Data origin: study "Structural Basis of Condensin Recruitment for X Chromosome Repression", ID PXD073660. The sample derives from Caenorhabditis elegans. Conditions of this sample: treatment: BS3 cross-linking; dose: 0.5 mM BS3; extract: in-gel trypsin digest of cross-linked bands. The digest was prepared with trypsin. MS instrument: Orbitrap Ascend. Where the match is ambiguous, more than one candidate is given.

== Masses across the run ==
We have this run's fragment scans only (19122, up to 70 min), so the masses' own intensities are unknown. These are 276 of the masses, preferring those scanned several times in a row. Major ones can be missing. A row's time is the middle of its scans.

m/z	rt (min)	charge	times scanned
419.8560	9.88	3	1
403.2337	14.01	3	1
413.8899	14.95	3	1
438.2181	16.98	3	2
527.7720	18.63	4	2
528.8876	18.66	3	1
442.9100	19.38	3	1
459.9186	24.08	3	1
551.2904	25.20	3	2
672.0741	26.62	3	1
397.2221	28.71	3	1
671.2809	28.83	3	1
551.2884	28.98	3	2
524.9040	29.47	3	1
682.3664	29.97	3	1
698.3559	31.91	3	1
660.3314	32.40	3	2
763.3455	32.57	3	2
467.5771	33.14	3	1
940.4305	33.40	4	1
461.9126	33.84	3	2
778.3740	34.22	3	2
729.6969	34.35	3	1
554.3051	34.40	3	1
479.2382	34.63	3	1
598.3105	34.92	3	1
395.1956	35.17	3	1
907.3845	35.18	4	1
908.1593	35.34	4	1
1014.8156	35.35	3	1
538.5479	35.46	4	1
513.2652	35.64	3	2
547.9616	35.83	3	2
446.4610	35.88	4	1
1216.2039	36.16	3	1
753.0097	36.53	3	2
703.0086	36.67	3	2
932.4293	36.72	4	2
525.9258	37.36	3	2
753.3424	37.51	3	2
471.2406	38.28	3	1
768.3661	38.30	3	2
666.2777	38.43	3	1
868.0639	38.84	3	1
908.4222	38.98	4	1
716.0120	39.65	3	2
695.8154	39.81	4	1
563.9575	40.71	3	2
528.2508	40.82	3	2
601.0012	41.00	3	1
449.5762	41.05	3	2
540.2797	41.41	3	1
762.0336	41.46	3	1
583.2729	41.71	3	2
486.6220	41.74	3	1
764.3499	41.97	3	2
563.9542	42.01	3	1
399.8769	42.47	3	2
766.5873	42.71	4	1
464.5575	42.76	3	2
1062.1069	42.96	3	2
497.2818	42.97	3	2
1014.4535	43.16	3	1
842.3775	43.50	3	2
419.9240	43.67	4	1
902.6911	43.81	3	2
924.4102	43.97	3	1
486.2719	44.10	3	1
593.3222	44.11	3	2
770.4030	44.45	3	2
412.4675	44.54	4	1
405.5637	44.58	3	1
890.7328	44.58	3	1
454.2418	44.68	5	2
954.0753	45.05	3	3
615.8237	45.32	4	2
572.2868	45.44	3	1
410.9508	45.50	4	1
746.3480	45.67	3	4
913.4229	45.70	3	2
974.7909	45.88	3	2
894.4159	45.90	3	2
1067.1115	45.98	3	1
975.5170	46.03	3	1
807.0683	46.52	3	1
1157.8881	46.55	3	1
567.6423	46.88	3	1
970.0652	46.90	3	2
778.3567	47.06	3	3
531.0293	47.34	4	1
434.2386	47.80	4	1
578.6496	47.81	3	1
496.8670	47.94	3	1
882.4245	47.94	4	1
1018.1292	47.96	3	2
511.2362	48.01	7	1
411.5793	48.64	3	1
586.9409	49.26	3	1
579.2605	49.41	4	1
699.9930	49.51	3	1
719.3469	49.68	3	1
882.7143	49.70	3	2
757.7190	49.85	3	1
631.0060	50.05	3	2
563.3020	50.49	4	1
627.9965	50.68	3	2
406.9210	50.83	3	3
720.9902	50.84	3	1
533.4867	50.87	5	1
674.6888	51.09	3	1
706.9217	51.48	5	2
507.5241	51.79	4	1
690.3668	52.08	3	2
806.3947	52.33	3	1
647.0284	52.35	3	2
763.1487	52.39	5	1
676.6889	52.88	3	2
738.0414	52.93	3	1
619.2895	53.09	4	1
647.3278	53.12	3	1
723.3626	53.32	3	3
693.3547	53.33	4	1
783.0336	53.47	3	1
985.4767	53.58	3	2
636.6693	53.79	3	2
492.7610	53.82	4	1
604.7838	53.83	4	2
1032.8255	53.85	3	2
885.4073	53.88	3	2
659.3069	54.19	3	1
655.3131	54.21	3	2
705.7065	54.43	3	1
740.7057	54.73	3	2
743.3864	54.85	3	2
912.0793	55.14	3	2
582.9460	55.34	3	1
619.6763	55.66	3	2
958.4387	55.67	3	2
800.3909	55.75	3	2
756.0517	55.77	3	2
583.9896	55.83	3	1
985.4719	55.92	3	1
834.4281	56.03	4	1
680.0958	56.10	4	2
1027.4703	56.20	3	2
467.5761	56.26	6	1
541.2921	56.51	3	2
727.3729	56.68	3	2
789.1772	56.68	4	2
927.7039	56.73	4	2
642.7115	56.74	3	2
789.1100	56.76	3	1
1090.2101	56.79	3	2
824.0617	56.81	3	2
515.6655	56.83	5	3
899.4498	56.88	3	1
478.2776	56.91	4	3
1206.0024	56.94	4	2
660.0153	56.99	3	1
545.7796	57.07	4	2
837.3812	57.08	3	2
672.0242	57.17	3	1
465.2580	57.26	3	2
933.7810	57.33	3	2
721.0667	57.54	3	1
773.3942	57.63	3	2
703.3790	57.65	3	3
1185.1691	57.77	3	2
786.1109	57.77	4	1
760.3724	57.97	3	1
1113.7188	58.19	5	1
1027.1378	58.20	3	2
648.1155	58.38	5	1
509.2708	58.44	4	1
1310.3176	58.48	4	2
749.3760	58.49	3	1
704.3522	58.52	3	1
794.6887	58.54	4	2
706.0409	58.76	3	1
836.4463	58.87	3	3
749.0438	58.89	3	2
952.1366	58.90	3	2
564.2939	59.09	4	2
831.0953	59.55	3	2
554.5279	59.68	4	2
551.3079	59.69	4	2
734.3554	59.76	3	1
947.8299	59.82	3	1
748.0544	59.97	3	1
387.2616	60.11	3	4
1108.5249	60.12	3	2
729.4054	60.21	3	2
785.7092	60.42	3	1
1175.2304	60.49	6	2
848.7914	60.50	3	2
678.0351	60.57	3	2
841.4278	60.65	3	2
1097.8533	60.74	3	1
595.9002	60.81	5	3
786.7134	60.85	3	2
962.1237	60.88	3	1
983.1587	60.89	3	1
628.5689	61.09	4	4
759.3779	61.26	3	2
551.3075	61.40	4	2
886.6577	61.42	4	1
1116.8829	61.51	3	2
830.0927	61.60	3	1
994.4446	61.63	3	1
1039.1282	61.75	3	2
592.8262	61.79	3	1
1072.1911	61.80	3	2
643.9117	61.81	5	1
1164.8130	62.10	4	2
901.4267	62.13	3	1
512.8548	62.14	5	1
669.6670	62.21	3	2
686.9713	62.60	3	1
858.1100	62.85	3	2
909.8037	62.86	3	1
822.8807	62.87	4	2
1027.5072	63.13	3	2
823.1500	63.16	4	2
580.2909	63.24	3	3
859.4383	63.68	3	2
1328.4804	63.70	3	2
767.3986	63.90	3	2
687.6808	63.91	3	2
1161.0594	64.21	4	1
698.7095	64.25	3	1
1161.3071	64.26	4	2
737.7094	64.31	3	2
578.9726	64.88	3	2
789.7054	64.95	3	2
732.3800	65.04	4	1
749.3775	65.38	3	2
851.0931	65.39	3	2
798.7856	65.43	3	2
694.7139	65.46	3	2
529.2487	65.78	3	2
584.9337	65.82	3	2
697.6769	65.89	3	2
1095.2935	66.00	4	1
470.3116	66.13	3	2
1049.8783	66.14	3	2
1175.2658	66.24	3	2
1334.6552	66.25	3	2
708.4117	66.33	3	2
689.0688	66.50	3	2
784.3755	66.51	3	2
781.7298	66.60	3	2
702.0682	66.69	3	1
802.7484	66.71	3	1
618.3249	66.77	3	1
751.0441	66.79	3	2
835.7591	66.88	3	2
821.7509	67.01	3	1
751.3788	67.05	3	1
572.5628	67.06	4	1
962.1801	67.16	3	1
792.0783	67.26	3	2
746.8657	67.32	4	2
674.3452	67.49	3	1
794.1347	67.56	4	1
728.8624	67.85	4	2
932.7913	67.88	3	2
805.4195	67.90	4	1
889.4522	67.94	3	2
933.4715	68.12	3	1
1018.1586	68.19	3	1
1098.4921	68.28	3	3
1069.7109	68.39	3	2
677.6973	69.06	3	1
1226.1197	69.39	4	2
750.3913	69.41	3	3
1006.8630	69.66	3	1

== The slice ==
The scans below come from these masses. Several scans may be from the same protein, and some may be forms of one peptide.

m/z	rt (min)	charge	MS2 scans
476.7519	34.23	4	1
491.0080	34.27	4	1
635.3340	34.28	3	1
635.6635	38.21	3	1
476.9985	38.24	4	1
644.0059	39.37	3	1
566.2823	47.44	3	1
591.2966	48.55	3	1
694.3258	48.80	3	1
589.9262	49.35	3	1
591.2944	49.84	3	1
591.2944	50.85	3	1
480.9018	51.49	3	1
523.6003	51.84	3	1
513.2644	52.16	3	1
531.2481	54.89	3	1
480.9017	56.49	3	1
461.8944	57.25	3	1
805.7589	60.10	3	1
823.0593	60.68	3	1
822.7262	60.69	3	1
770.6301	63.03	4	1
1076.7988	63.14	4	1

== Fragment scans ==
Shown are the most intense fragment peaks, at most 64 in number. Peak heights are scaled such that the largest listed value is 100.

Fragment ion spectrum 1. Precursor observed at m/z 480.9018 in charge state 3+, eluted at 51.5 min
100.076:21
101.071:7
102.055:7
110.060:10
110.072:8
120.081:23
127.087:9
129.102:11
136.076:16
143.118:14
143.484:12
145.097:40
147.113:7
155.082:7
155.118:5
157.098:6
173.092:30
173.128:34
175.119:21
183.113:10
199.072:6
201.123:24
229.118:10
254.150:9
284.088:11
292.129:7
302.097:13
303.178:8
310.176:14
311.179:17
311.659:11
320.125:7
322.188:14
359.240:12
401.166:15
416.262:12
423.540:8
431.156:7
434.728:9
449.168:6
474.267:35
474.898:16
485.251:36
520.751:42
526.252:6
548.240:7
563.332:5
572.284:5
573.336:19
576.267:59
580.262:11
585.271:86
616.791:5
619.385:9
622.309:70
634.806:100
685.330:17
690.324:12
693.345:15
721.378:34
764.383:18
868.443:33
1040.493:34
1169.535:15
Best candidate: ATVED[Carbamidomethyl]FVHYFR
How sure: fairly high, 90%
Protein: Condensin complex subunit dpy-26 (dpy-26, G5EGE9)
Annotation: 102.06 immonium E | 110.07 immonium H | 120.08 immonium F | 136.08 immonium Y | 145.10 a2 | 155.08 b2-H2O | 173.09 b2 | 173.13 TV-CO internal | 175.12 y1 | 183.11 TV-H2O internal | 201.12 TV internal | 229.12 VE internal | 254.15 b3-H2O | 284.09 ED[Carbamidomethyl]-H2O internal | 292.13 D[Carbamidomethyl]F-CO internal | 302.10 ED[Carbamidomethyl] internal | 311.66 y4 2+ | 320.13 D[Carbamidomethyl]F internal | 322.19 y2 | 401.17 VED[Carbamidomethyl] internal | 423.54 y9 3+ | 431.16 ED[Carbamidomethyl]F-H2O internal | 434.73 y6 2+ | 449.17 ED[Carbamidomethyl]F internal | 474.90 precursor-H2O 3+ | 485.25 y3 | 520.75 y7 2+ | 576.27 y8-H2O 2+ | 585.27 y8 2+ | 622.31 y4 | 634.81 y9 2+ | 685.33 y10 2+ | 721.38 y5 | 868.44 y6 | 1040.49 y7 | 1169.54 y8

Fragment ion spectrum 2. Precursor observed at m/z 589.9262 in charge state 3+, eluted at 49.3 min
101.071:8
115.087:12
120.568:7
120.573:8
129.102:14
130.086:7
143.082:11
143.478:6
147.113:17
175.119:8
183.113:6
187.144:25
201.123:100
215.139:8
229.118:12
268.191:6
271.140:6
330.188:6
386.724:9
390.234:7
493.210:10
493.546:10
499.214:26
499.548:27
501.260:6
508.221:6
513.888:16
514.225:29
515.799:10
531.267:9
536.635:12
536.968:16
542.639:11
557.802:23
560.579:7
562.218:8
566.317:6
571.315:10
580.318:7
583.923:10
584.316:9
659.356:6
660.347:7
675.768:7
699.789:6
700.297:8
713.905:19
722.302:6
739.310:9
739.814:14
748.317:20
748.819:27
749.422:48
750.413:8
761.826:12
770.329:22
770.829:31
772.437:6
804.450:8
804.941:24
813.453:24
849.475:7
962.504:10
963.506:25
Best candidate: DIPDDEIEREITAAK, carrying an iron(III) ion in place of three protons (+52.911 Da) at an undetermined site
How sure: low, 40%
Close rivals: something else, low, 60%
Protein: Condensin complex subunit dpy-26 (dpy-26, G5EGE9), if the peptide is right
Annotation: 129.10 y1-H2O | 130.09 y1-NH3 | 147.11 y1 | 201.12 a2 | 229.12 b2 | 390.23 y4 | 513.89 y13 3+ | 514.23 y13 3+ isotope | 515.80 y9 2+ | 571.32 y10-H2O 2+ | 580.32 y10 2+ | 583.92 precursor-H2O 3+ | 770.33 y13 2+ | 770.83 y13 2+ isotope

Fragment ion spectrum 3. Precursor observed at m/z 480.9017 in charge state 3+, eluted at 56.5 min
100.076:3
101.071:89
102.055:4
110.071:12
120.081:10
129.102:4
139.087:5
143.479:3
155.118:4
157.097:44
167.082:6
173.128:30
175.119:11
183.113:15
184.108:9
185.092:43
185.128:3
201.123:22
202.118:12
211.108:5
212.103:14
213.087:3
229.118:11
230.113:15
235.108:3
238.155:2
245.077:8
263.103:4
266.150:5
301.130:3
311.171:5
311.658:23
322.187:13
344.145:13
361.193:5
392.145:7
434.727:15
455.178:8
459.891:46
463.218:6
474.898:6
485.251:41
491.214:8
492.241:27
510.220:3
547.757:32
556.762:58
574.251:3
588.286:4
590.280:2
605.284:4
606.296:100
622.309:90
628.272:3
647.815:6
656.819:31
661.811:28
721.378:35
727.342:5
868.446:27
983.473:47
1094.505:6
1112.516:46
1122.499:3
The same precursor as scan 1, but 5 min later. A modification may sit on another residue here, which would move the fragments between the two sites. The peaks in common include that scan's y1, y2, y3, y4, y4 2+, y5, y6 and y6 2+.
Best candidate: [Carbamidomethyl]-ATVEDFVHYFR
How sure: fairly high, 85%
Close rivals: something else, very low, 15%
Protein: Condensin complex subunit dpy-26 (dpy-26, G5EGE9)
Annotation: 101.07 a1 | 102.06 immonium E | 110.07 immonium H | 120.08 immonium F | 173.13 TV-CO internal | 175.12 y1 | 183.11 TV-H2O internal | 201.12 TV internal | 202.12 a2 | 211.11 VE-H2O internal | 212.10 b2-H2O | 229.12 VE internal | 230.11 b2 | 235.11 DF-CO internal | 245.08 ED internal | 263.10 DF internal | 301.13 HY internal | 311.17 b3-H2O | 311.66 y4 2+ | 322.19 y2 | 344.15 VED internal | 361.19 y5 2+ | 392.15 EDF internal | 434.73 y6 2+ | 474.90 precursor-H2O 3+ | 485.25 y3 | 491.21 VEDF internal | 492.24 y7 2+ | 547.76 y8-H2O 2+ | 556.76 y8 2+ | 605.28 y4-NH3 | 606.30 y9 2+ | 622.31 y4 | 647.82 y10-H2O 2+ | 656.82 y10 2+ | 721.38 y5 | 868.45 y6 | 983.47 y7 | 1094.51 y8-H2O | 1112.52 y8

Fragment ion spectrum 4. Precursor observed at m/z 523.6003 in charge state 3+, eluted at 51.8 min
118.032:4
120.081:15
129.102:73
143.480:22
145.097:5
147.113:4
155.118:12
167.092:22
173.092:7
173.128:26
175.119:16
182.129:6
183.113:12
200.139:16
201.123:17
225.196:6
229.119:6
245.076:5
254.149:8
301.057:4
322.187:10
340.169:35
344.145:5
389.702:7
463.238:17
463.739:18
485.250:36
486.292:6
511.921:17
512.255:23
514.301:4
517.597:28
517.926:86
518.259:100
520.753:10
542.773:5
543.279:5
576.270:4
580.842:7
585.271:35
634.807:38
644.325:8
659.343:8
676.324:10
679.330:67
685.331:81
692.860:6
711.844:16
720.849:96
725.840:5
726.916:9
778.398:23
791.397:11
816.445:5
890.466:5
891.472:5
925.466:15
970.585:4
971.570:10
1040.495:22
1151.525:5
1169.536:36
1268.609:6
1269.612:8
Against scan 1, this peptide measures about 128.10 Da heavier. Shared peaks include that scan's y2, y3, y7, y7 2+, y8, y8 2+, y9 2+ and y10 2+.
Best candidate: KATVEDFVH[Carbamidomethyl]YFR
How sure: fairly high, 90%
Protein: Condensin complex subunit dpy-26 (dpy-26, G5EGE9)
Annotation: 120.08 immonium F | 145.10 AT-CO internal | 173.09 AT internal | 173.13 TV-CO internal | 175.12 y1 | 182.13 b2-H2O | 183.11 b2-NH3 | 200.14 b2 | 201.12 TV internal | 229.12 VE internal | 245.08 ED internal | 322.19 y2 | 340.17 y4 2+ | 344.15 VED internal | 389.70 y5 2+ | 463.24 y6 2+ | 463.74 y6 2+ isotope | 485.25 y3 | 517.60 precursor-H2O 3+ | 517.93 precursor-NH3 3+ | 518.26 precursor-NH3 3+ isotope | 520.75 y7 2+ | 542.77 b9 2+ | 543.28 b9 2+ isotope | 576.27 y8-H2O 2+ | 585.27 y8 2+ | 634.81 y9 2+ | 644.33 b6 | 676.32 y10-H2O 2+ | 679.33 y4 | 685.33 y10 2+ | 711.84 y11-H2O 2+ | 720.85 y11 2+ | 778.40 y5 | 791.40 b7 | 890.47 b8 | 891.47 b8 isotope | 925.47 y6 | 1040.50 y7 | 1151.53 y8-H2O | 1169.54 y8 | 1268.61 y9 | 1269.61 y9 isotope

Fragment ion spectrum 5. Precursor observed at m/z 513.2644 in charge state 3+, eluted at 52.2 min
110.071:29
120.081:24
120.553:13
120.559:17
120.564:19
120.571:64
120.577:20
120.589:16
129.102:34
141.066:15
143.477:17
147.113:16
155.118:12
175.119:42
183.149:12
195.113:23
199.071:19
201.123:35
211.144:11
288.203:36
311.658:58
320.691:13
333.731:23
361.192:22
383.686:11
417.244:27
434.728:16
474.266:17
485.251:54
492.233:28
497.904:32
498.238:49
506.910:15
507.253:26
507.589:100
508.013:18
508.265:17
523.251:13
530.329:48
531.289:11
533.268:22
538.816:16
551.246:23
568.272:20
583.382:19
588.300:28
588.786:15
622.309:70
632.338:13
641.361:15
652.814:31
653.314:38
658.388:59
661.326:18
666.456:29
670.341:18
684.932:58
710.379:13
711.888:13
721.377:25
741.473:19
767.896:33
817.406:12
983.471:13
Best candidate: [Delta:H(2)C(2)]-KATVEDFVHYFR
How sure: low, 40%
Close rivals: something else, low, 60%
Protein: Condensin complex subunit dpy-26 (dpy-26, G5EGE9), if the peptide is right
Annotation: 110.07 immonium H | 120.08 immonium F | 155.12 b1 | 175.12 y1 | 311.66 y4 2+ | 361.19 y5 2+ | 434.73 y6 2+ | 485.25 y3 | 507.59 precursor-NH3 3+ | 622.31 y4 | 653.31 b6-NH3 | 670.34 b6 | 721.38 y5 | 817.41 b7 | 983.47 y7

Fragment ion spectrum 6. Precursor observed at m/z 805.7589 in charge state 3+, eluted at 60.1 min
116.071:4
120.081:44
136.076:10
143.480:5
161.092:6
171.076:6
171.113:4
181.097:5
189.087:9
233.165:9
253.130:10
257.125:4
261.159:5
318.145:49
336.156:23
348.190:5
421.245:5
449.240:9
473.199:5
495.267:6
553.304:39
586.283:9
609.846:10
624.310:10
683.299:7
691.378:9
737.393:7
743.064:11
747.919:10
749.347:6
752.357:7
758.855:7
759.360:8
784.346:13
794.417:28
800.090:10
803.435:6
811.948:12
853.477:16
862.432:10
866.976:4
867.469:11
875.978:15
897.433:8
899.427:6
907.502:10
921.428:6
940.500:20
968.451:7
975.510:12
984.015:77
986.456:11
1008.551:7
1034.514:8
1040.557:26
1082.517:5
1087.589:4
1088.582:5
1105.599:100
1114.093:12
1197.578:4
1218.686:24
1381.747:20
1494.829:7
Best candidate: STFLSEQQLYLPTLGIENKPH
How sure: high, 99%
Protein: Condensin complex subunit dpy-26 (dpy-26, G5EGE9)
Annotation: 120.08 immonium F | 136.08 immonium Y | 161.09 a2 | 171.08 b2-H2O | 171.11 LG internal | 189.09 b2 | 233.17 FL-CO internal | 253.13 y2 | 257.13 QQ internal | 261.16 FL internal | 318.15 b3-H2O | 336.16 b3 | 348.19 FLS internal | 421.25 a4 | 449.24 b4 | 473.20 SEQQ internal | 495.27 y4 | 553.30 y10 2+ | 609.85 y11 2+ | 624.31 y5 | 691.38 y12 2+ | 737.39 y6 | 743.06 y19 3+ | 747.92 y13 2+ | 794.42 y7 | 803.44 y14-NH3 2+ | 811.95 y14 2+ | 866.98 y15-H2O 2+ | 867.47 y15-NH3 2+ | 875.98 y15 2+ | 907.50 y8 | 921.43 b8 | 940.50 y16 2+ | 975.51 y17-NH3 2+ | 984.02 y17 2+ | 1008.55 y9 | 1034.51 b9 | 1040.56 y18 2+ | 1087.59 y10-H2O | 1088.58 y10-NH3 | 1105.60 y10 | 1114.09 y19 2+ | 1197.58 b10 | 1218.69 y11 | 1381.75 y12 | 1494.83 y13

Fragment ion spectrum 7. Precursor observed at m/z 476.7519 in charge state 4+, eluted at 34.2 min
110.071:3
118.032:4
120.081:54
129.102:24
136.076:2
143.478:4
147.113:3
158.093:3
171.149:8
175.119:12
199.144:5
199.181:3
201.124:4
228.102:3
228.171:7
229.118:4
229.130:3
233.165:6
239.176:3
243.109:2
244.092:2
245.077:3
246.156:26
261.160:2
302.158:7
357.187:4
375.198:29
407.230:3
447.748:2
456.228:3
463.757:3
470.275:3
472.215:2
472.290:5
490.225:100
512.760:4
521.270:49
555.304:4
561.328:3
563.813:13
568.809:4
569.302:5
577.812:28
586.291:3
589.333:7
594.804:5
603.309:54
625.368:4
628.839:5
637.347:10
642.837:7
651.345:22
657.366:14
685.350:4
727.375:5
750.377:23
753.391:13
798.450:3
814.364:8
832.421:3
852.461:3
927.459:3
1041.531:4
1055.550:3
Best candidate: VKNQKAEQDLFIDEAR
How sure: high, 99%
Protein: Condensin complex subunit dpy-26 (dpy-26, G5EGE9)
Annotation: 120.08 immonium F | 158.09 y1-NH3 | 175.12 y1 | 201.12 DL-CO internal | 228.17 b2 | 229.12 DL internal | 229.13 y2-NH3 | 233.17 LF-CO internal | 243.11 NQ internal | 244.09 QD internal | 245.08 DE internal | 246.16 y2 | 261.16 LF internal | 302.16 y5 2+ | 357.19 y3-H2O | 375.20 y3 | 463.76 b8 2+ | 470.28 b4 | 472.22 y4-H2O | 490.23 y4 | 512.76 b9-NH3 2+ | 521.27 b9 2+ | 568.81 b10-H2O 2+ | 569.30 b10-NH3 2+ | 577.81 b10 2+ | 603.31 y5 | 642.84 b11-NH3 2+ | 651.35 b11 2+ | 750.38 y6 | 798.45 b7 | 1041.53 b9

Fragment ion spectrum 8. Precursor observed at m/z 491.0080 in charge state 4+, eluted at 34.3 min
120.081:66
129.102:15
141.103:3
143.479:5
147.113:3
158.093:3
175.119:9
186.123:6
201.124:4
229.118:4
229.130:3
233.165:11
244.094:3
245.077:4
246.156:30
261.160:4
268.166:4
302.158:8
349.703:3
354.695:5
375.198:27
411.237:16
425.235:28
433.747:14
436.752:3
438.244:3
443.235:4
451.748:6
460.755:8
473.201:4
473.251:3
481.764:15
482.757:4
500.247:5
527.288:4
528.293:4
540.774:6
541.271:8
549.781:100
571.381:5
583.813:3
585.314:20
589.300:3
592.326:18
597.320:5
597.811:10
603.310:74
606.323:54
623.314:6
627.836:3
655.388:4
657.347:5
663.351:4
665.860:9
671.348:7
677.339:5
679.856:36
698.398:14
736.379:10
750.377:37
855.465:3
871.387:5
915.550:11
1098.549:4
Best candidate: [Carbamidomethyl]-VKNQKAEQDLFIDEAR
How sure: low, 45%
Close rivals: VK[Carbamidomethyl]NQKAEQDLFIDEAR, very low, 25%; something else, very low, 30%
The site of the modification is ambiguous.
Protein: Condensin complex subunit dpy-26 (dpy-26, G5EGE9), if the peptide is right
Annotation (best match): 120.08 immonium F | 129.10 a1 | 158.09 y1-NH3 | 175.12 y1 | 201.12 DL-CO internal | 229.12 DL internal | 229.13 y2-NH3 | 233.17 LF-CO internal | 244.09 QD internal | 245.08 DE internal | 246.16 y2 | 261.16 LF internal | 268.17 b2-NH3 | 302.16 y5 2+ | 375.20 y3 | 473.20 y4-NH3 | 527.29 b4 | 540.77 b9-H2O 2+ | 541.27 b9-NH3 2+ | 549.78 b9 2+ | 597.32 b10-H2O 2+ | 597.81 b10-NH3 2+ | 603.31 y5 | 606.32 b10 2+ | 655.39 b5 | 671.35 b11-NH3 2+ | 679.86 b11 2+ | 750.38 y6 | 855.47 b7 | 1098.55 b9

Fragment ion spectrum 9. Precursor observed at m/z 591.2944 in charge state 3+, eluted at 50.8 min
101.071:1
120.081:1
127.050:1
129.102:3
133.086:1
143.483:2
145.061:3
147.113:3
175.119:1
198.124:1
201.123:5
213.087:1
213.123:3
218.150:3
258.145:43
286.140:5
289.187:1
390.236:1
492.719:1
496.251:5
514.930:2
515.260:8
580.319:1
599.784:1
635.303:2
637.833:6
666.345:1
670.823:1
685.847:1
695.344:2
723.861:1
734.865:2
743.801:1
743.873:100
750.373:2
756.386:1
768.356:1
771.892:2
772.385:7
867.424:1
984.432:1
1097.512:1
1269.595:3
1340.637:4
Best candidate: [Carbamidomethyl]-DIPDDEIEREITAAK
How sure: low, 45%
Close rivals: D[Carbamidomethyl]IPDDEIEREITAAK, very low, 25%; something else, very low, 30%
The site of the modification is ambiguous.
Protein: Condensin complex subunit dpy-26 (dpy-26, G5EGE9), if the peptide is right
Annotation (best match): 129.10 y1-H2O | 145.06 a1 | 147.11 y1 | 201.12 y2-NH3 | 213.09 PD internal | 218.15 y2 | 258.15 a2 | 286.14 b2 | 289.19 y3 | 390.24 y4 | 496.25 y13 3+ | 580.32 y10 2+ | 637.83 y11 2+ | 695.34 y12 2+ | 734.87 y13-H2O 2+ | 743.87 y13 2+

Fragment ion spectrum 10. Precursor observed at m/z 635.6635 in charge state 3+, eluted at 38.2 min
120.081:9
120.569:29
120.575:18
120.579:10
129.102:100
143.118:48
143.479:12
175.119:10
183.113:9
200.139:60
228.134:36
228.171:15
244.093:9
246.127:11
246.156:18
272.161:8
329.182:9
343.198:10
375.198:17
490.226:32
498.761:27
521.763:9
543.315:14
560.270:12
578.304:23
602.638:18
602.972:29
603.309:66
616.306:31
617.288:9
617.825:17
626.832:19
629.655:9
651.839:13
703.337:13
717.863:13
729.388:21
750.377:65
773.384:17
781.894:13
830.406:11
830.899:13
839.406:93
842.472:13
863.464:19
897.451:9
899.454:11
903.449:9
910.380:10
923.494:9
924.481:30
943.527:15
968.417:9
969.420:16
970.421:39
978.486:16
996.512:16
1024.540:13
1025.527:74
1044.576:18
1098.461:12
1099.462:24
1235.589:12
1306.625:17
Against scan 7, this peptide measures about 0.99 Da heavier. Recurring here: that scan's b2, y1, y2, y3, y4, y5 and y6. Shifted by that mass, divided by the ion's charge: that scan's b9 2+ to 521.76, b10 2+ to 578.30, b11 2+ to 651.84.
Best candidate: VKN[Deamidated]QKAEQDLFIDEAR
How sure: high, 98%
Protein: Condensin complex subunit dpy-26 (dpy-26, G5EGE9)
Annotation: 120.08 immonium F | 175.12 y1 | 228.17 b2 | 246.16 y2 | 329.18 KAE internal | 343.20 b3 | 375.20 y3 | 490.23 y4 | 521.76 b9 2+ | 578.30 b10 2+ | 602.64 y15 3+ | 602.97 y15 3+ isotope | 603.31 y5 | 629.66 precursor-H2O 3+ | 651.84 b11 2+ | 717.86 y12 2+ | 750.38 y6 | 773.38 y13-NH3 2+ | 781.89 y13 2+ | 830.41 b14 2+ | 830.90 y14-NH3 2+ | 839.41 y14 2+ | 863.46 y7 | 903.45 y15 2+ | 978.49 y8 | 1235.59 y10 | 1306.63 y11

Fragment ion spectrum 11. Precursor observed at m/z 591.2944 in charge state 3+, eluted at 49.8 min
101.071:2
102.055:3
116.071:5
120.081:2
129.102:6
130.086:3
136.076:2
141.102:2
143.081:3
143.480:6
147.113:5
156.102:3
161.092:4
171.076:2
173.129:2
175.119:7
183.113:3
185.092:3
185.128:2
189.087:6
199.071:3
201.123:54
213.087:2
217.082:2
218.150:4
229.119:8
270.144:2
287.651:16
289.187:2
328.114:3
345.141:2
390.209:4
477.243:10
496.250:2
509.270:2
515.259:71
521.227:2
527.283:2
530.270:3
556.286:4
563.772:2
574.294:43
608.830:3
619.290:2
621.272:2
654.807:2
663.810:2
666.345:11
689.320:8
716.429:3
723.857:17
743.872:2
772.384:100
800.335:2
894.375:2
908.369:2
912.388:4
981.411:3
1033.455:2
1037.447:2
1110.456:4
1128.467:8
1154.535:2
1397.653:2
Best candidate: DIPDDEIE[Carbamidomethyl]REITAAK
How sure: very low, 25%
Close rivals: DIPDDEIERE[Carbamidomethyl]ITAAK, very low, 25%; DIPDDE[Carbamidomethyl]IEREITAAK, very low, 20%; something else, very low, 30%
The site of the modification is ambiguous.
Protein: Condensin complex subunit dpy-26 (dpy-26, G5EGE9), if the peptide is right
Annotation (best match): 102.06 immonium E | 129.10 y1-H2O | 130.09 y1-NH3 | 143.08 AA internal | 147.11 y1 | 185.09 PD-CO internal | 201.12 a2 | 213.09 PD internal | 218.15 y2 | 229.12 b2 | 289.19 y3 | 328.11 PDD internal | 515.26 y13 3+ | 608.83 y10 2+ | 666.35 y11 2+ | 723.86 y12 2+ | 772.38 y13 2+

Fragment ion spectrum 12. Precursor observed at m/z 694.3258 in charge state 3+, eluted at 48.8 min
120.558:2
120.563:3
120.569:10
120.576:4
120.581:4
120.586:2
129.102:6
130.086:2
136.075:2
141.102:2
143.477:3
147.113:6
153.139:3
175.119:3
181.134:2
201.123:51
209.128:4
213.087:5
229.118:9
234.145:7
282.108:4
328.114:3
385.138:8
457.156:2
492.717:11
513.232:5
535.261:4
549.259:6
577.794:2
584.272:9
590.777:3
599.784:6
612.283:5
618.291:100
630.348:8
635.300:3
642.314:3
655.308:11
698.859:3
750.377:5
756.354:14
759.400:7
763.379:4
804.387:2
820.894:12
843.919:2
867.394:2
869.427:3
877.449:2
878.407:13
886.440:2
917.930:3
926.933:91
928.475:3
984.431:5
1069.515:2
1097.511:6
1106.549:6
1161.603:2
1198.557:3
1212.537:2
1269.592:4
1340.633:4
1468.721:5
Best candidate: DIPDDEIEREITAAKC[Trioxidation]SK
How sure: fairly high, 90%
Protein: Condensin complex subunit dpy-26 (dpy-26, G5EGE9)
Annotation: 129.10 y1-H2O | 130.09 y1-NH3 | 147.11 y1 | 201.12 a2 | 213.09 PD internal | 229.12 b2 | 234.15 y2 | 328.11 PDD internal | 385.14 y3 | 457.16 PDDE internal | 513.23 y4 | 577.79 y10 2+ | 584.27 y5 | 618.29 y16 3+ | 642.31 y11 2+ | 655.31 y6 | 698.86 y12 2+ | 756.35 y7 | 763.38 y13 2+ | 820.89 y14 2+ | 878.41 y15 2+ | 917.93 y16-H2O 2+ | 926.93 y16 2+ | 1212.54 b10

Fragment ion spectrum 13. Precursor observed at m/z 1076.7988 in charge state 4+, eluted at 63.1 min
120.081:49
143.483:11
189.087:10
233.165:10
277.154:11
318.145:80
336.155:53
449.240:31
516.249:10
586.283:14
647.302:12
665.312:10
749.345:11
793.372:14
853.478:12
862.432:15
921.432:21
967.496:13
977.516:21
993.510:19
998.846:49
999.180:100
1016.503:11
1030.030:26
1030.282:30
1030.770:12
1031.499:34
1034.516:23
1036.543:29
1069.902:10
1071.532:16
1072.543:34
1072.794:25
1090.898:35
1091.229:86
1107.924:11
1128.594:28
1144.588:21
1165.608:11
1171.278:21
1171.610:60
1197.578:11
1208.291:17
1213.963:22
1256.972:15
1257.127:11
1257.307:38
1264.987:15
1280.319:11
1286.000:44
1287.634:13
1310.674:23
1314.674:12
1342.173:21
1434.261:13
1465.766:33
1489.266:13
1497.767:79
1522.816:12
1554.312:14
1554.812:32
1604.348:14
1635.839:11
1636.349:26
Compared with scan 6, this peptide measures about 1888.91 Da heavier. Shared peaks include scan 6's b2, b3, b4, b8, b9 and b10. Moved by the same mass, divided by the ion's charge: that scan's y10 2+ to 1497.77 (y27 2+ here), y11 2+ to 1554.31 (y28 2+ here), y12 2+ to 1635.84 (y29 2+ here).
Best candidate: STFLSEQQLYLPTLGIENKPHVAFEM[Oxidation]GLLGNSGM[Oxidation]FFKK
How sure: fairly high, 90%
Protein: Condensin complex subunit dpy-26 (dpy-26, G5EGE9)
Annotation: 120.08 immonium F | 189.09 b2 | 277.15 LY internal | 318.15 b3-H2O | 336.16 b3 | 449.24 b4 | 516.25 y9 2+ | 647.30 b6-H2O | 665.31 b6 | 793.37 b7 | 921.43 b8 | 967.50 y9-CH4SO | 998.85 y27 3+ | 999.18 y27 3+ isotope | 1016.50 b27 3+ | 1031.50 y9 | 1034.52 b9 | 1036.54 y28 3+ | 1071.53 y19 2+ | 1072.54 precursor-NH3 4+ | 1072.79 precursor-NH3 4+ isotope | 1090.90 y29 3+ | 1091.23 y29 3+ isotope | 1128.59 y30 3+ | 1144.59 y10 | 1171.28 y31 3+ | 1171.61 y31 3+ isotope | 1197.58 b10 | 1213.96 y32 3+ | 1256.97 y33 3+ | 1257.13 y22 2+ | 1257.31 y33 3+ isotope | 1286.00 y34 3+ | 1310.67 b11 | 1314.67 y12 | 1342.17 y24 2+ | 1465.77 y27-CH4SO 2+ | 1489.27 y27-NH3 2+ | 1497.77 y27 2+ | 1554.31 y28 2+ | 1554.81 y28 2+ isotope | 1635.84 y29 2+ | 1636.35 y29 2+ isotope

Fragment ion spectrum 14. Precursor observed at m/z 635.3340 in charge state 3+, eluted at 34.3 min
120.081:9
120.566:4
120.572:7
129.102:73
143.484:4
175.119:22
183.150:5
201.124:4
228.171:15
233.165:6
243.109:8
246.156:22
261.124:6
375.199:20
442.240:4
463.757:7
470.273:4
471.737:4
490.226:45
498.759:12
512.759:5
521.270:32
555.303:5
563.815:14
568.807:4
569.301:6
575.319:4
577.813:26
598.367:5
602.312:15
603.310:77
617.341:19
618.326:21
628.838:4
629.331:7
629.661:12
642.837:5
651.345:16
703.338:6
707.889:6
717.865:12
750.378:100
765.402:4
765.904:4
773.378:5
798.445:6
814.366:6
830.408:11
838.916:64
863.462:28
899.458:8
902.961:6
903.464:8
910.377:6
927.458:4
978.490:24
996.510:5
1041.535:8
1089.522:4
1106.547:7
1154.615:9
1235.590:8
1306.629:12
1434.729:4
Same neutral mass as scan 7, in a different charge state and at about the same time. Recurring here: that scan's b10 2+, b11 2+, y1, y2, y3, y4, y5 and y6.
Best candidate: VKNQKAEQDLFIDEAR
How sure: high, 99%
Protein: Condensin complex subunit dpy-26 (dpy-26, G5EGE9)
Annotation: 120.08 immonium F | 175.12 y1 | 228.17 b2 | 243.11 NQ internal | 246.16 y2 | 375.20 y3 | 442.24 NQKA internal | 463.76 b8 2+ | 470.27 b4 | 490.23 y4 | 512.76 b9-NH3 2+ | 521.27 b9 2+ | 568.81 b10-H2O 2+ | 569.30 b10-NH3 2+ | 577.81 b10 2+ | 598.37 b5 | 602.31 y15 3+ | 603.31 y5 | 629.33 precursor-H2O 3+ | 629.66 precursor-NH3 3+ | 642.84 b11-NH3 2+ | 651.35 b11 2+ | 707.89 b12 2+ | 717.87 y12 2+ | 750.38 y6 | 765.40 b13 2+ | 765.90 b13 2+ isotope | 773.38 y13-NH3 2+ | 798.45 b7 | 830.41 y14-NH3 2+ | 838.92 y14 2+ | 863.46 y7 | 902.96 y15 2+ | 903.46 y15 2+ isotope | 978.49 y8 | 1041.54 b9 | 1089.52 y9-NH3 | 1106.55 y9 | 1154.62 b10 | 1235.59 y10 | 1306.63 y11 | 1434.73 y12

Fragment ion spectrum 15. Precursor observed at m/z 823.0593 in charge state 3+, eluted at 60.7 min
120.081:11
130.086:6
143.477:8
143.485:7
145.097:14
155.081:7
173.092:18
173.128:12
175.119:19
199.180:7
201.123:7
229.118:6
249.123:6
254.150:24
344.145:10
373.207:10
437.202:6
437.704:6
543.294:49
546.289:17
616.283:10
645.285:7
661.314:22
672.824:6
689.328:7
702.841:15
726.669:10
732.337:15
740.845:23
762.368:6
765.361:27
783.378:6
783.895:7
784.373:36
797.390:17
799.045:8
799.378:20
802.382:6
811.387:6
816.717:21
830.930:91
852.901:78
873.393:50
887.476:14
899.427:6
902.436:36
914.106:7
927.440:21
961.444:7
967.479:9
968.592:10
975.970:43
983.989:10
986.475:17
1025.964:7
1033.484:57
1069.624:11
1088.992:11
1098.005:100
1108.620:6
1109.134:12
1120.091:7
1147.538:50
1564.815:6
Best candidate: ATVEDFVHYFRDIPDDEIER as its M+1 isotope
How sure: high, 99%
Protein: Condensin complex subunit dpy-26 (dpy-26, G5EGE9)
Annotation: 120.08 immonium F | 145.10 a2 | 155.08 b2-H2O | 173.09 b2 | 173.13 TV-CO internal | 175.12 y1 | 201.12 TV internal | 229.12 VE internal | 254.15 b3-H2O | 344.15 VED internal | 437.20 y7 2+ | 437.70 y7 2+ isotope | 546.29 y4 | 645.29 b6-H2O | 661.31 y5 | 702.84 y11 2+ | 732.34 b12-NH3 2+ | 740.85 b12 2+ | 762.37 b7 | 765.36 y18 3+ | 784.37 y12 2+ | 797.39 b13 2+ | 799.05 y19 3+ | 799.38 y19 3+ isotope | 816.72 precursor-H2O 3+ | 852.90 y13 2+ | 873.39 y7 | 899.43 b8 | 902.44 y14 2+ | 975.97 y15 2+ | 986.48 y8 | 1033.48 y16 2+ | 1088.99 y17-H2O 2+ | 1098.01 y17 2+ | 1147.54 y18 2+

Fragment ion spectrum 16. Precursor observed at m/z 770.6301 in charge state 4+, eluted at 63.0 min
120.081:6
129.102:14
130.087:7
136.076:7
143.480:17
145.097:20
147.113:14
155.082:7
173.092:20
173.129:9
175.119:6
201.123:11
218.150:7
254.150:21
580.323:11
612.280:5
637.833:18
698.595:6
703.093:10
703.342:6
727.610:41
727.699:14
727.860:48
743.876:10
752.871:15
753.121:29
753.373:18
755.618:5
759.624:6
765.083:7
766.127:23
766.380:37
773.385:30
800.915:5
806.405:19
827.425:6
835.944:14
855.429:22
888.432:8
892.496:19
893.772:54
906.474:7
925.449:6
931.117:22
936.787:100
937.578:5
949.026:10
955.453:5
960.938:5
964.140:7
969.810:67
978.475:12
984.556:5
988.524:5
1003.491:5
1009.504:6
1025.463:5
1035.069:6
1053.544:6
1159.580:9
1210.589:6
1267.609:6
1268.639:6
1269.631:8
Best candidate: ATVEDFVHYFRDIPDDEIEREITAAK
How sure: high, 99%
Protein: Condensin complex subunit dpy-26 (dpy-26, G5EGE9)
Annotation: 120.08 immonium F | 129.10 y1-H2O | 130.09 y1-NH3 | 136.08 immonium Y | 145.10 y3 2+ | 147.11 y1 | 155.08 b2-H2O | 173.09 b2 | 201.12 y2-NH3 | 218.15 y2 | 254.15 b3-H2O | 580.32 y10 2+ | 637.83 y11 2+ | 727.61 y24 4+ | 727.70 y18 3+ | 727.86 y24 4+ isotope | 743.88 y13 2+ | 752.87 y25 4+ | 753.12 y25 4+ isotope | 753.37 y25 4+ 2nd isotope | 766.13 precursor-H2O 4+ | 766.38 precursor-NH3 4+ | 773.39 y19 3+ | 806.41 y20 3+ | 855.43 y21 3+ | 893.77 y22 3+ | 931.12 b23 3+ | 936.79 y23 3+ | 960.94 b16 2+ | 969.81 y24 3+ | 978.48 b25 3+ | 1003.49 y25 3+ | 1009.50 y17 2+ | 1025.46 b17 2+ | 1159.58 y19 2+

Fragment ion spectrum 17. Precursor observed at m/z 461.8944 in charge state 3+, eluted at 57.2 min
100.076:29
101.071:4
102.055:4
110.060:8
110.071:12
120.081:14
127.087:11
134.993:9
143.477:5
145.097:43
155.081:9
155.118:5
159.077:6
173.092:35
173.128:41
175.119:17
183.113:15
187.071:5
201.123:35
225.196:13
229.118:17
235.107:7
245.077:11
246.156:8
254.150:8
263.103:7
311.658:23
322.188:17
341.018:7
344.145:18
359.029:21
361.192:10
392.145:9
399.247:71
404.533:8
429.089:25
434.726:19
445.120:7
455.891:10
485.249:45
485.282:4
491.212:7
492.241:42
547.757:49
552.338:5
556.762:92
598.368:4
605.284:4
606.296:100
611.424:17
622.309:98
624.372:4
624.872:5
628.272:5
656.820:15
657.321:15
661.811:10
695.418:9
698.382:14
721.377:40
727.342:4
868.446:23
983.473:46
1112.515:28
Against scan 3, the neutral mass is about 57.02 Da lighter. Recurring here: that scan's y6, y6 2+, y7, y7 2+, y8, y8 2+, y9 2+ and y10 2+. Moved by the same mass: that scan's b2 to 173.09.
Best candidate: ATVEDFVHYFR
How sure: high, 99%
Protein: Condensin complex subunit dpy-26 (dpy-26, G5EGE9)
Annotation: 102.06 immonium E | 110.07 immonium H | 120.08 immonium F | 145.10 a2 | 155.08 b2-H2O | 173.09 b2 | 173.13 TV-CO internal | 175.12 y1 | 183.11 TV-H2O internal | 201.12 TV internal | 229.12 VE internal | 235.11 DF-CO internal | 245.08 ED internal | 254.15 b3-H2O | 263.10 DF internal | 311.66 y4 2+ | 322.19 y2 | 344.15 VED internal | 361.19 y5 2+ | 392.15 EDF internal | 404.53 y9 3+ | 434.73 y6 2+ | 455.89 precursor-H2O 3+ | 485.25 y3 | 491.21 VEDF internal | 492.24 y7 2+ | 547.76 y8-H2O 2+ | 556.76 y8 2+ | 605.28 b10 2+ | 606.30 y9 2+ | 622.31 y4 | 656.82 y10 2+ | 657.32 y10 2+ isotope | 721.38 y5 | 868.45 y6 | 983.47 y7 | 1112.52 y8

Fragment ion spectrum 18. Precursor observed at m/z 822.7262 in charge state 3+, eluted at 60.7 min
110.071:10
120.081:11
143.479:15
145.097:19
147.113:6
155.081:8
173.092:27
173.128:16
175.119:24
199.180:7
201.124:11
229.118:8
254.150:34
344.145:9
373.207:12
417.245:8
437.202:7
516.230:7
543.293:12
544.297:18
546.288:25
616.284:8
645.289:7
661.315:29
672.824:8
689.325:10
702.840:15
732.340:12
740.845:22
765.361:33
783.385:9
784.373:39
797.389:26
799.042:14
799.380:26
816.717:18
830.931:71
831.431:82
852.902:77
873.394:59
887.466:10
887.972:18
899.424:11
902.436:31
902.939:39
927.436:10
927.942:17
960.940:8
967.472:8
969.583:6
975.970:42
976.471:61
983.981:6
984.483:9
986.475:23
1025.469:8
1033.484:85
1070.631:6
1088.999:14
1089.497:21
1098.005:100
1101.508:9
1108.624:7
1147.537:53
Against scan 16, this peptide measures about 613.33 Da lighter. Recurring here: that scan's b2, b16 2+ and b17 2+. Shifted by that mass, divided by the ion's charge: scan 16's y13 2+ to 437.20 (y7 2+ here), y17 2+ to 702.84 (y11 2+ here), y19 2+ to 852.90 (y13 2+ here), y24 3+ to 765.36 (y18 3+ here), y25 3+ to 799.04 (y19 3+ here).
Best candidate: ATVEDFVHYFRDIPDDEIER
How sure: high, 99%
Protein: Condensin complex subunit dpy-26 (dpy-26, G5EGE9)
Annotation: 110.07 immonium H | 120.08 immonium F | 145.10 a2 | 155.08 b2-H2O | 173.09 b2 | 173.13 TV-CO internal | 175.12 y1 | 201.12 TV internal | 229.12 VE internal | 254.15 b3-H2O | 344.15 VED internal | 417.25 y3 | 437.20 y7 2+ | 516.23 b5 | 546.29 y4 | 645.29 b6-H2O | 661.32 y5 | 702.84 y11 2+ | 732.34 b12-NH3 2+ | 740.85 b12 2+ | 765.36 y18 3+ | 784.37 y12 2+ | 797.39 b13 2+ | 799.04 y19 3+ | 799.38 y19 3+ isotope | 816.72 precursor-H2O 3+ | 852.90 y13 2+ | 873.39 y7 | 899.42 b8 | 902.44 y14 2+ | 902.94 y14 2+ isotope | 960.94 b16 2+ | 975.97 y15 2+ | 976.47 y15 2+ isotope | 986.48 y8 | 1025.47 b17 2+ | 1033.48 y16 2+ | 1089.00 y17-H2O 2+ | 1089.50 y17-NH3 2+ | 1098.01 y17 2+ | 1101.51 y9 | 1147.54 y18 2+

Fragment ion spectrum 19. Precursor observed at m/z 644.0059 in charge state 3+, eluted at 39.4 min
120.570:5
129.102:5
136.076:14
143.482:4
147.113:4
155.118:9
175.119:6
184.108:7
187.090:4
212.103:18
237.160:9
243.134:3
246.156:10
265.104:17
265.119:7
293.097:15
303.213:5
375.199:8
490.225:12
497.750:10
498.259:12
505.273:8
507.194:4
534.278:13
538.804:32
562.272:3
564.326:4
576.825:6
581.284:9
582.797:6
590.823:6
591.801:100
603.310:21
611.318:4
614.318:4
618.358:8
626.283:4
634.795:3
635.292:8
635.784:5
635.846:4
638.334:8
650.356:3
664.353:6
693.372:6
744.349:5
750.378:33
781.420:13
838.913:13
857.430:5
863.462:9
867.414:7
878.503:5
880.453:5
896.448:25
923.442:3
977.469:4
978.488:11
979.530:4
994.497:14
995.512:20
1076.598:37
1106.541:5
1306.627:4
Compared with scan 14, the neutral mass is about 26.02 Da heavier. The peaks in common include that scan's y4, y5, y6, y7, y8, y9, y11 and y14 2+. Shifted by that mass, divided by the ion's charge: that scan's b9 2+ to 534.28, b10 2+ to 590.82, b11 2+ to 664.35.
Best candidate: [Delta:H(2)C(2)]-VKNQKAEQDLFIDEAR
How sure: fairly high, 85%
Close rivals: something else, very low, 15%
Protein: Condensin complex subunit dpy-26 (dpy-26, G5EGE9)
Annotation: 175.12 y1 | 237.16 b2-NH3 | 246.16 y2 | 375.20 y3 | 490.23 y4 | 534.28 b9 2+ | 590.82 b10 2+ | 603.31 y5 | 638.33 precursor-NH3 3+ | 664.35 b11 2+ | 750.38 y6 | 838.91 y14 2+ | 863.46 y7 | 978.49 y8 | 1106.54 y9 | 1306.63 y11

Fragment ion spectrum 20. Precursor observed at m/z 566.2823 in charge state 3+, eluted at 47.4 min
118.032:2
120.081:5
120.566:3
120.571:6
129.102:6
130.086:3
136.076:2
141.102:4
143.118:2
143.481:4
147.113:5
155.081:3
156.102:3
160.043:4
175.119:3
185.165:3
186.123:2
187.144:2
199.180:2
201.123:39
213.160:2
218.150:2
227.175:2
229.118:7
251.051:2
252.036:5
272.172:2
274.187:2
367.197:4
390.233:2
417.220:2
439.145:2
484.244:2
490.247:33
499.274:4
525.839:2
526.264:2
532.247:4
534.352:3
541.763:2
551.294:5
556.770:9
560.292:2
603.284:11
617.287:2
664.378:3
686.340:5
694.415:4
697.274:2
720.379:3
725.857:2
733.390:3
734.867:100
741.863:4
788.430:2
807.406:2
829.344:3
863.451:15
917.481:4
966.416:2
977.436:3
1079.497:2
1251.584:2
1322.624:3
Best candidate: DIPD[Dehydrated]DEIEREITAAK
How sure: very low, 10%
Close rivals: DIPDD[Dehydrated]EIEREITAAK, very low, 10%; DIPDDE[Dehydrated]IEREITAAK, very low, 5%; DIPDDEIERE[Dehydrated]ITAAK, very low, 5%; something else, medium, 70%
The site of the modification is ambiguous.
Protein: Condensin complex subunit dpy-26 (dpy-26, G5EGE9), if the peptide is right
Annotation (best match): 129.10 y1-H2O | 130.09 y1-NH3 | 147.11 y1 | 201.12 a2 | 218.15 y2 | 229.12 b2 | 390.23 y4 | 439.15 PD[Dehydrated]DE internal | 490.25 y13 3+ | 686.34 y12 2+ | 725.86 y13-H2O 2+ | 734.87 y13 2+

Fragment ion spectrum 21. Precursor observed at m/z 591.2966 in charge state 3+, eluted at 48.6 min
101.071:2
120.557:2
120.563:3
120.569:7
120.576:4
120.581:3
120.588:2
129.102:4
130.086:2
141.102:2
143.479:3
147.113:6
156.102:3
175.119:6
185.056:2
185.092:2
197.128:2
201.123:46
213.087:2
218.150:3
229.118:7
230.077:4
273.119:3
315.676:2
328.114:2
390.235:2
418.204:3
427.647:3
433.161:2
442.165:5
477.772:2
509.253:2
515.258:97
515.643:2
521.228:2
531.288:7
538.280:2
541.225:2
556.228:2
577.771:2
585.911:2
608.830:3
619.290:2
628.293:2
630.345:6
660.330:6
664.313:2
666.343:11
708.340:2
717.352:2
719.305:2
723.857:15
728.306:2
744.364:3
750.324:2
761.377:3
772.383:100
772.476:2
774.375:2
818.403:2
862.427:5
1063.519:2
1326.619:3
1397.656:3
Best candidate: DIPDDEIE[Carbamidomethyl]REITAAK
How sure: very low, 25%
Close rivals: DIPDDEIERE[Carbamidomethyl]ITAAK, very low, 25%; DIPDDE[Carbamidomethyl]IEREITAAK, very low, 20%; something else, very low, 30%
The site of the modification is ambiguous.
Protein: Condensin complex subunit dpy-26 (dpy-26, G5EGE9), if the peptide is right
Annotation (best match): 129.10 y1-H2O | 130.09 y1-NH3 | 147.11 y1 | 185.09 PD-CO internal | 201.12 a2 | 213.09 PD internal | 218.15 y2 | 229.12 b2 | 328.11 PDD internal | 390.24 y4 | 515.26 y13 3+ | 556.23 b5 | 608.83 y10 2+ | 666.34 y11 2+ | 723.86 y12 2+ | 772.38 y13 2+

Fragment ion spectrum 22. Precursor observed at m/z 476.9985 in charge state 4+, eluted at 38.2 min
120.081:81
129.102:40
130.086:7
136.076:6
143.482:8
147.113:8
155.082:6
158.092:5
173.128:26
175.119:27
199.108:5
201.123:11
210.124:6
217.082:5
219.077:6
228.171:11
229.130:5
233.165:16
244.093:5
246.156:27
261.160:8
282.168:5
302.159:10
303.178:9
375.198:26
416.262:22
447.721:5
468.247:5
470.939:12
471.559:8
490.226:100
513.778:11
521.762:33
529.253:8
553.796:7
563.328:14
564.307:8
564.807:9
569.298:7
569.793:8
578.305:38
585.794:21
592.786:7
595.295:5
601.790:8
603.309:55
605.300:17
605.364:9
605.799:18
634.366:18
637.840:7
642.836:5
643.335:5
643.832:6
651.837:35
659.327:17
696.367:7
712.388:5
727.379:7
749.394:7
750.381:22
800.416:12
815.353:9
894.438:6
Best candidate: VKN[Deamidated]QKAEQDLFIDEAR
How sure: low, 45%
Close rivals: VKNQKAEQ[Deamidated]DLFIDEAR, very low, 30%; VKNQ[Deamidated]KAEQDLFIDEAR, very low, 25%
The site of the modification is ambiguous.
Protein: Condensin complex subunit dpy-26 (dpy-26, G5EGE9)
Annotation (best match): 120.08 immonium F | 158.09 y1-NH3 | 175.12 y1 | 228.17 b2 | 229.13 y2-NH3 | 233.17 LF-CO internal | 244.09 N[Deamidated]Q internal | 246.16 y2 | 261.16 LF internal | 302.16 y5 2+ | 375.20 y3 | 490.23 y4 | 521.76 b9 2+ | 569.30 b10-H2O 2+ | 569.79 b10-NH3 2+ | 578.31 b10 2+ | 603.31 y5 | 642.84 b11-H2O 2+ | 643.34 b11-H2O 2+ isotope | 643.83 b11-H2O 2+ 2nd isotope | 651.84 b11 2+ | 750.38 y6

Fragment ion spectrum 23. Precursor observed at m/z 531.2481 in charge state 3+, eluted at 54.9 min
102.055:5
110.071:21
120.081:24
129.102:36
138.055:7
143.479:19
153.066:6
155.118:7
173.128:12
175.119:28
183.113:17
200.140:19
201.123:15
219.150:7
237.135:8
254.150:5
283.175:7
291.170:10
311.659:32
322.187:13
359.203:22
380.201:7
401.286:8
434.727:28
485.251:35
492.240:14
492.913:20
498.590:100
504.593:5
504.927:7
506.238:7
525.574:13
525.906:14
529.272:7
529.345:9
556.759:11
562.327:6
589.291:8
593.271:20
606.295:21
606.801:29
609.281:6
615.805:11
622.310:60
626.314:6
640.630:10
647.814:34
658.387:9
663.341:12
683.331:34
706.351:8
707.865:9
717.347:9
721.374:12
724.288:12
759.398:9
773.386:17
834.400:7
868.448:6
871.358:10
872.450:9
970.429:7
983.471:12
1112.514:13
Relative to scan 4, the neutral mass is about 22.94 Da heavier. Recurring here: scan 4's b2, y1, y2 and y3.
Best candidate: KAT[Phospho]VEDFVHYFR
How sure: high, 99%
Protein: Condensin complex subunit dpy-26 (dpy-26, G5EGE9)
Annotation: 102.06 immonium E | 110.07 immonium H | 120.08 immonium F | 175.12 y1 | 183.11 b2-NH3 | 200.14 b2 | 237.14 VH internal | 283.18 b3-H3PO4 | 311.66 y4 2+ | 322.19 y2 | 434.73 y6 2+ | 485.25 y3 | 492.24 y7 2+ | 498.59 precursor-H3PO4 3+ | 525.57 precursor-NH3 3+ | 525.91 precursor-NH3 3+ isotope | 556.76 y8 2+ | 606.30 y9 2+ | 606.80 y9 2+ isotope | 622.31 y4 | 626.31 b6-H3PO4 | 647.81 y10-H3PO4 2+ | 683.33 y11-H3PO4 2+ | 721.37 y5 | 724.29 b6 | 773.39 b7-H3PO4 | 868.45 y6 | 871.36 b7 | 872.45 b8-H3PO4 | 970.43 b8 | 983.47 y7 | 1112.51 y8

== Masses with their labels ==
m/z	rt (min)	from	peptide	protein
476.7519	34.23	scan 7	VKNQKAEQDLFIDEAR	dpy-26
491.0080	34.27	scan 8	[Carbamidomethyl]-VKNQKAEQDLFIDEAR (only a guess)	dpy-26, if the peptide is right
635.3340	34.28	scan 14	VKNQKAEQDLFIDEAR	dpy-26
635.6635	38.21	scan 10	VKN[Deamidated]QKAEQDLFIDEAR	dpy-26
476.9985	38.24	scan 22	VKN[Deamidated]QKAEQDLFIDEAR (site uncertain)	dpy-26
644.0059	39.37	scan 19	[Delta:H(2)C(2)]-VKNQKAEQDLFIDEAR	dpy-26
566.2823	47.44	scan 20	DIPD[Dehydrated]DEIEREITAAK (only a guess)	dpy-26, if the peptide is right
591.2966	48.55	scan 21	DIPDDEIE[Carbamidomethyl]REITAAK (only a guess)	dpy-26, if the peptide is right
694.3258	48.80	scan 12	DIPDDEIEREITAAKC[Trioxidation]SK	dpy-26
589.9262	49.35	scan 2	DIPDDEIEREITAAK and an iron(III) ion in place of three protons (+52.911 Da), position not fixed by the fragments (only a guess)	dpy-26, if the peptide is right
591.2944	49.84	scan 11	DIPDDEIE[Carbamidomethyl]REITAAK (only a guess)	dpy-26, if the peptide is right
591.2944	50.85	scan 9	[Carbamidomethyl]-DIPDDEIEREITAAK (only a guess)	dpy-26, if the peptide is right
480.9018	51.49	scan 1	ATVED[Carbamidomethyl]FVHYFR	dpy-26
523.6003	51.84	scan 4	KATVEDFVH[Carbamidomethyl]YFR	dpy-26
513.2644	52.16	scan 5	[Delta:H(2)C(2)]-KATVEDFVHYFR (only a guess)	dpy-26, if the peptide is right
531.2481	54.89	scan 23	KAT[Phospho]VEDFVHYFR	dpy-26
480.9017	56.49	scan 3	[Carbamidomethyl]-ATVEDFVHYFR	dpy-26
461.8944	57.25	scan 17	ATVEDFVHYFR	dpy-26
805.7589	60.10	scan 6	STFLSEQQLYLPTLGIENKPH	dpy-26
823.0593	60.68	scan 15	ATVEDFVHYFRDIPDDEIER as its M+1 isotope	dpy-26
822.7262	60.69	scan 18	ATVEDFVHYFRDIPDDEIER	dpy-26
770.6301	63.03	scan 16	ATVEDFVHYFRDIPDDEIEREITAAK	dpy-26
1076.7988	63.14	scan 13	STFLSEQQLYLPTLGIENKPHVAFEM[Oxidation]GLLGNSGM[Oxidation]FFKK	dpy-26

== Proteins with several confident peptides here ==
- Scans 1, 3, 4, 6, 7, 10, 12, 13, 14, 15, 16, 17, 18, 19, 22 and 23: 8 peptides of Condensin complex subunit dpy-26 (dpy-26, G5EGE9). These scans cover residues 784-813, 819-856 and 866-881 of its 1263 residues. Scans 2, 5, 8, 9, 11, 20 and 21 may belong here too.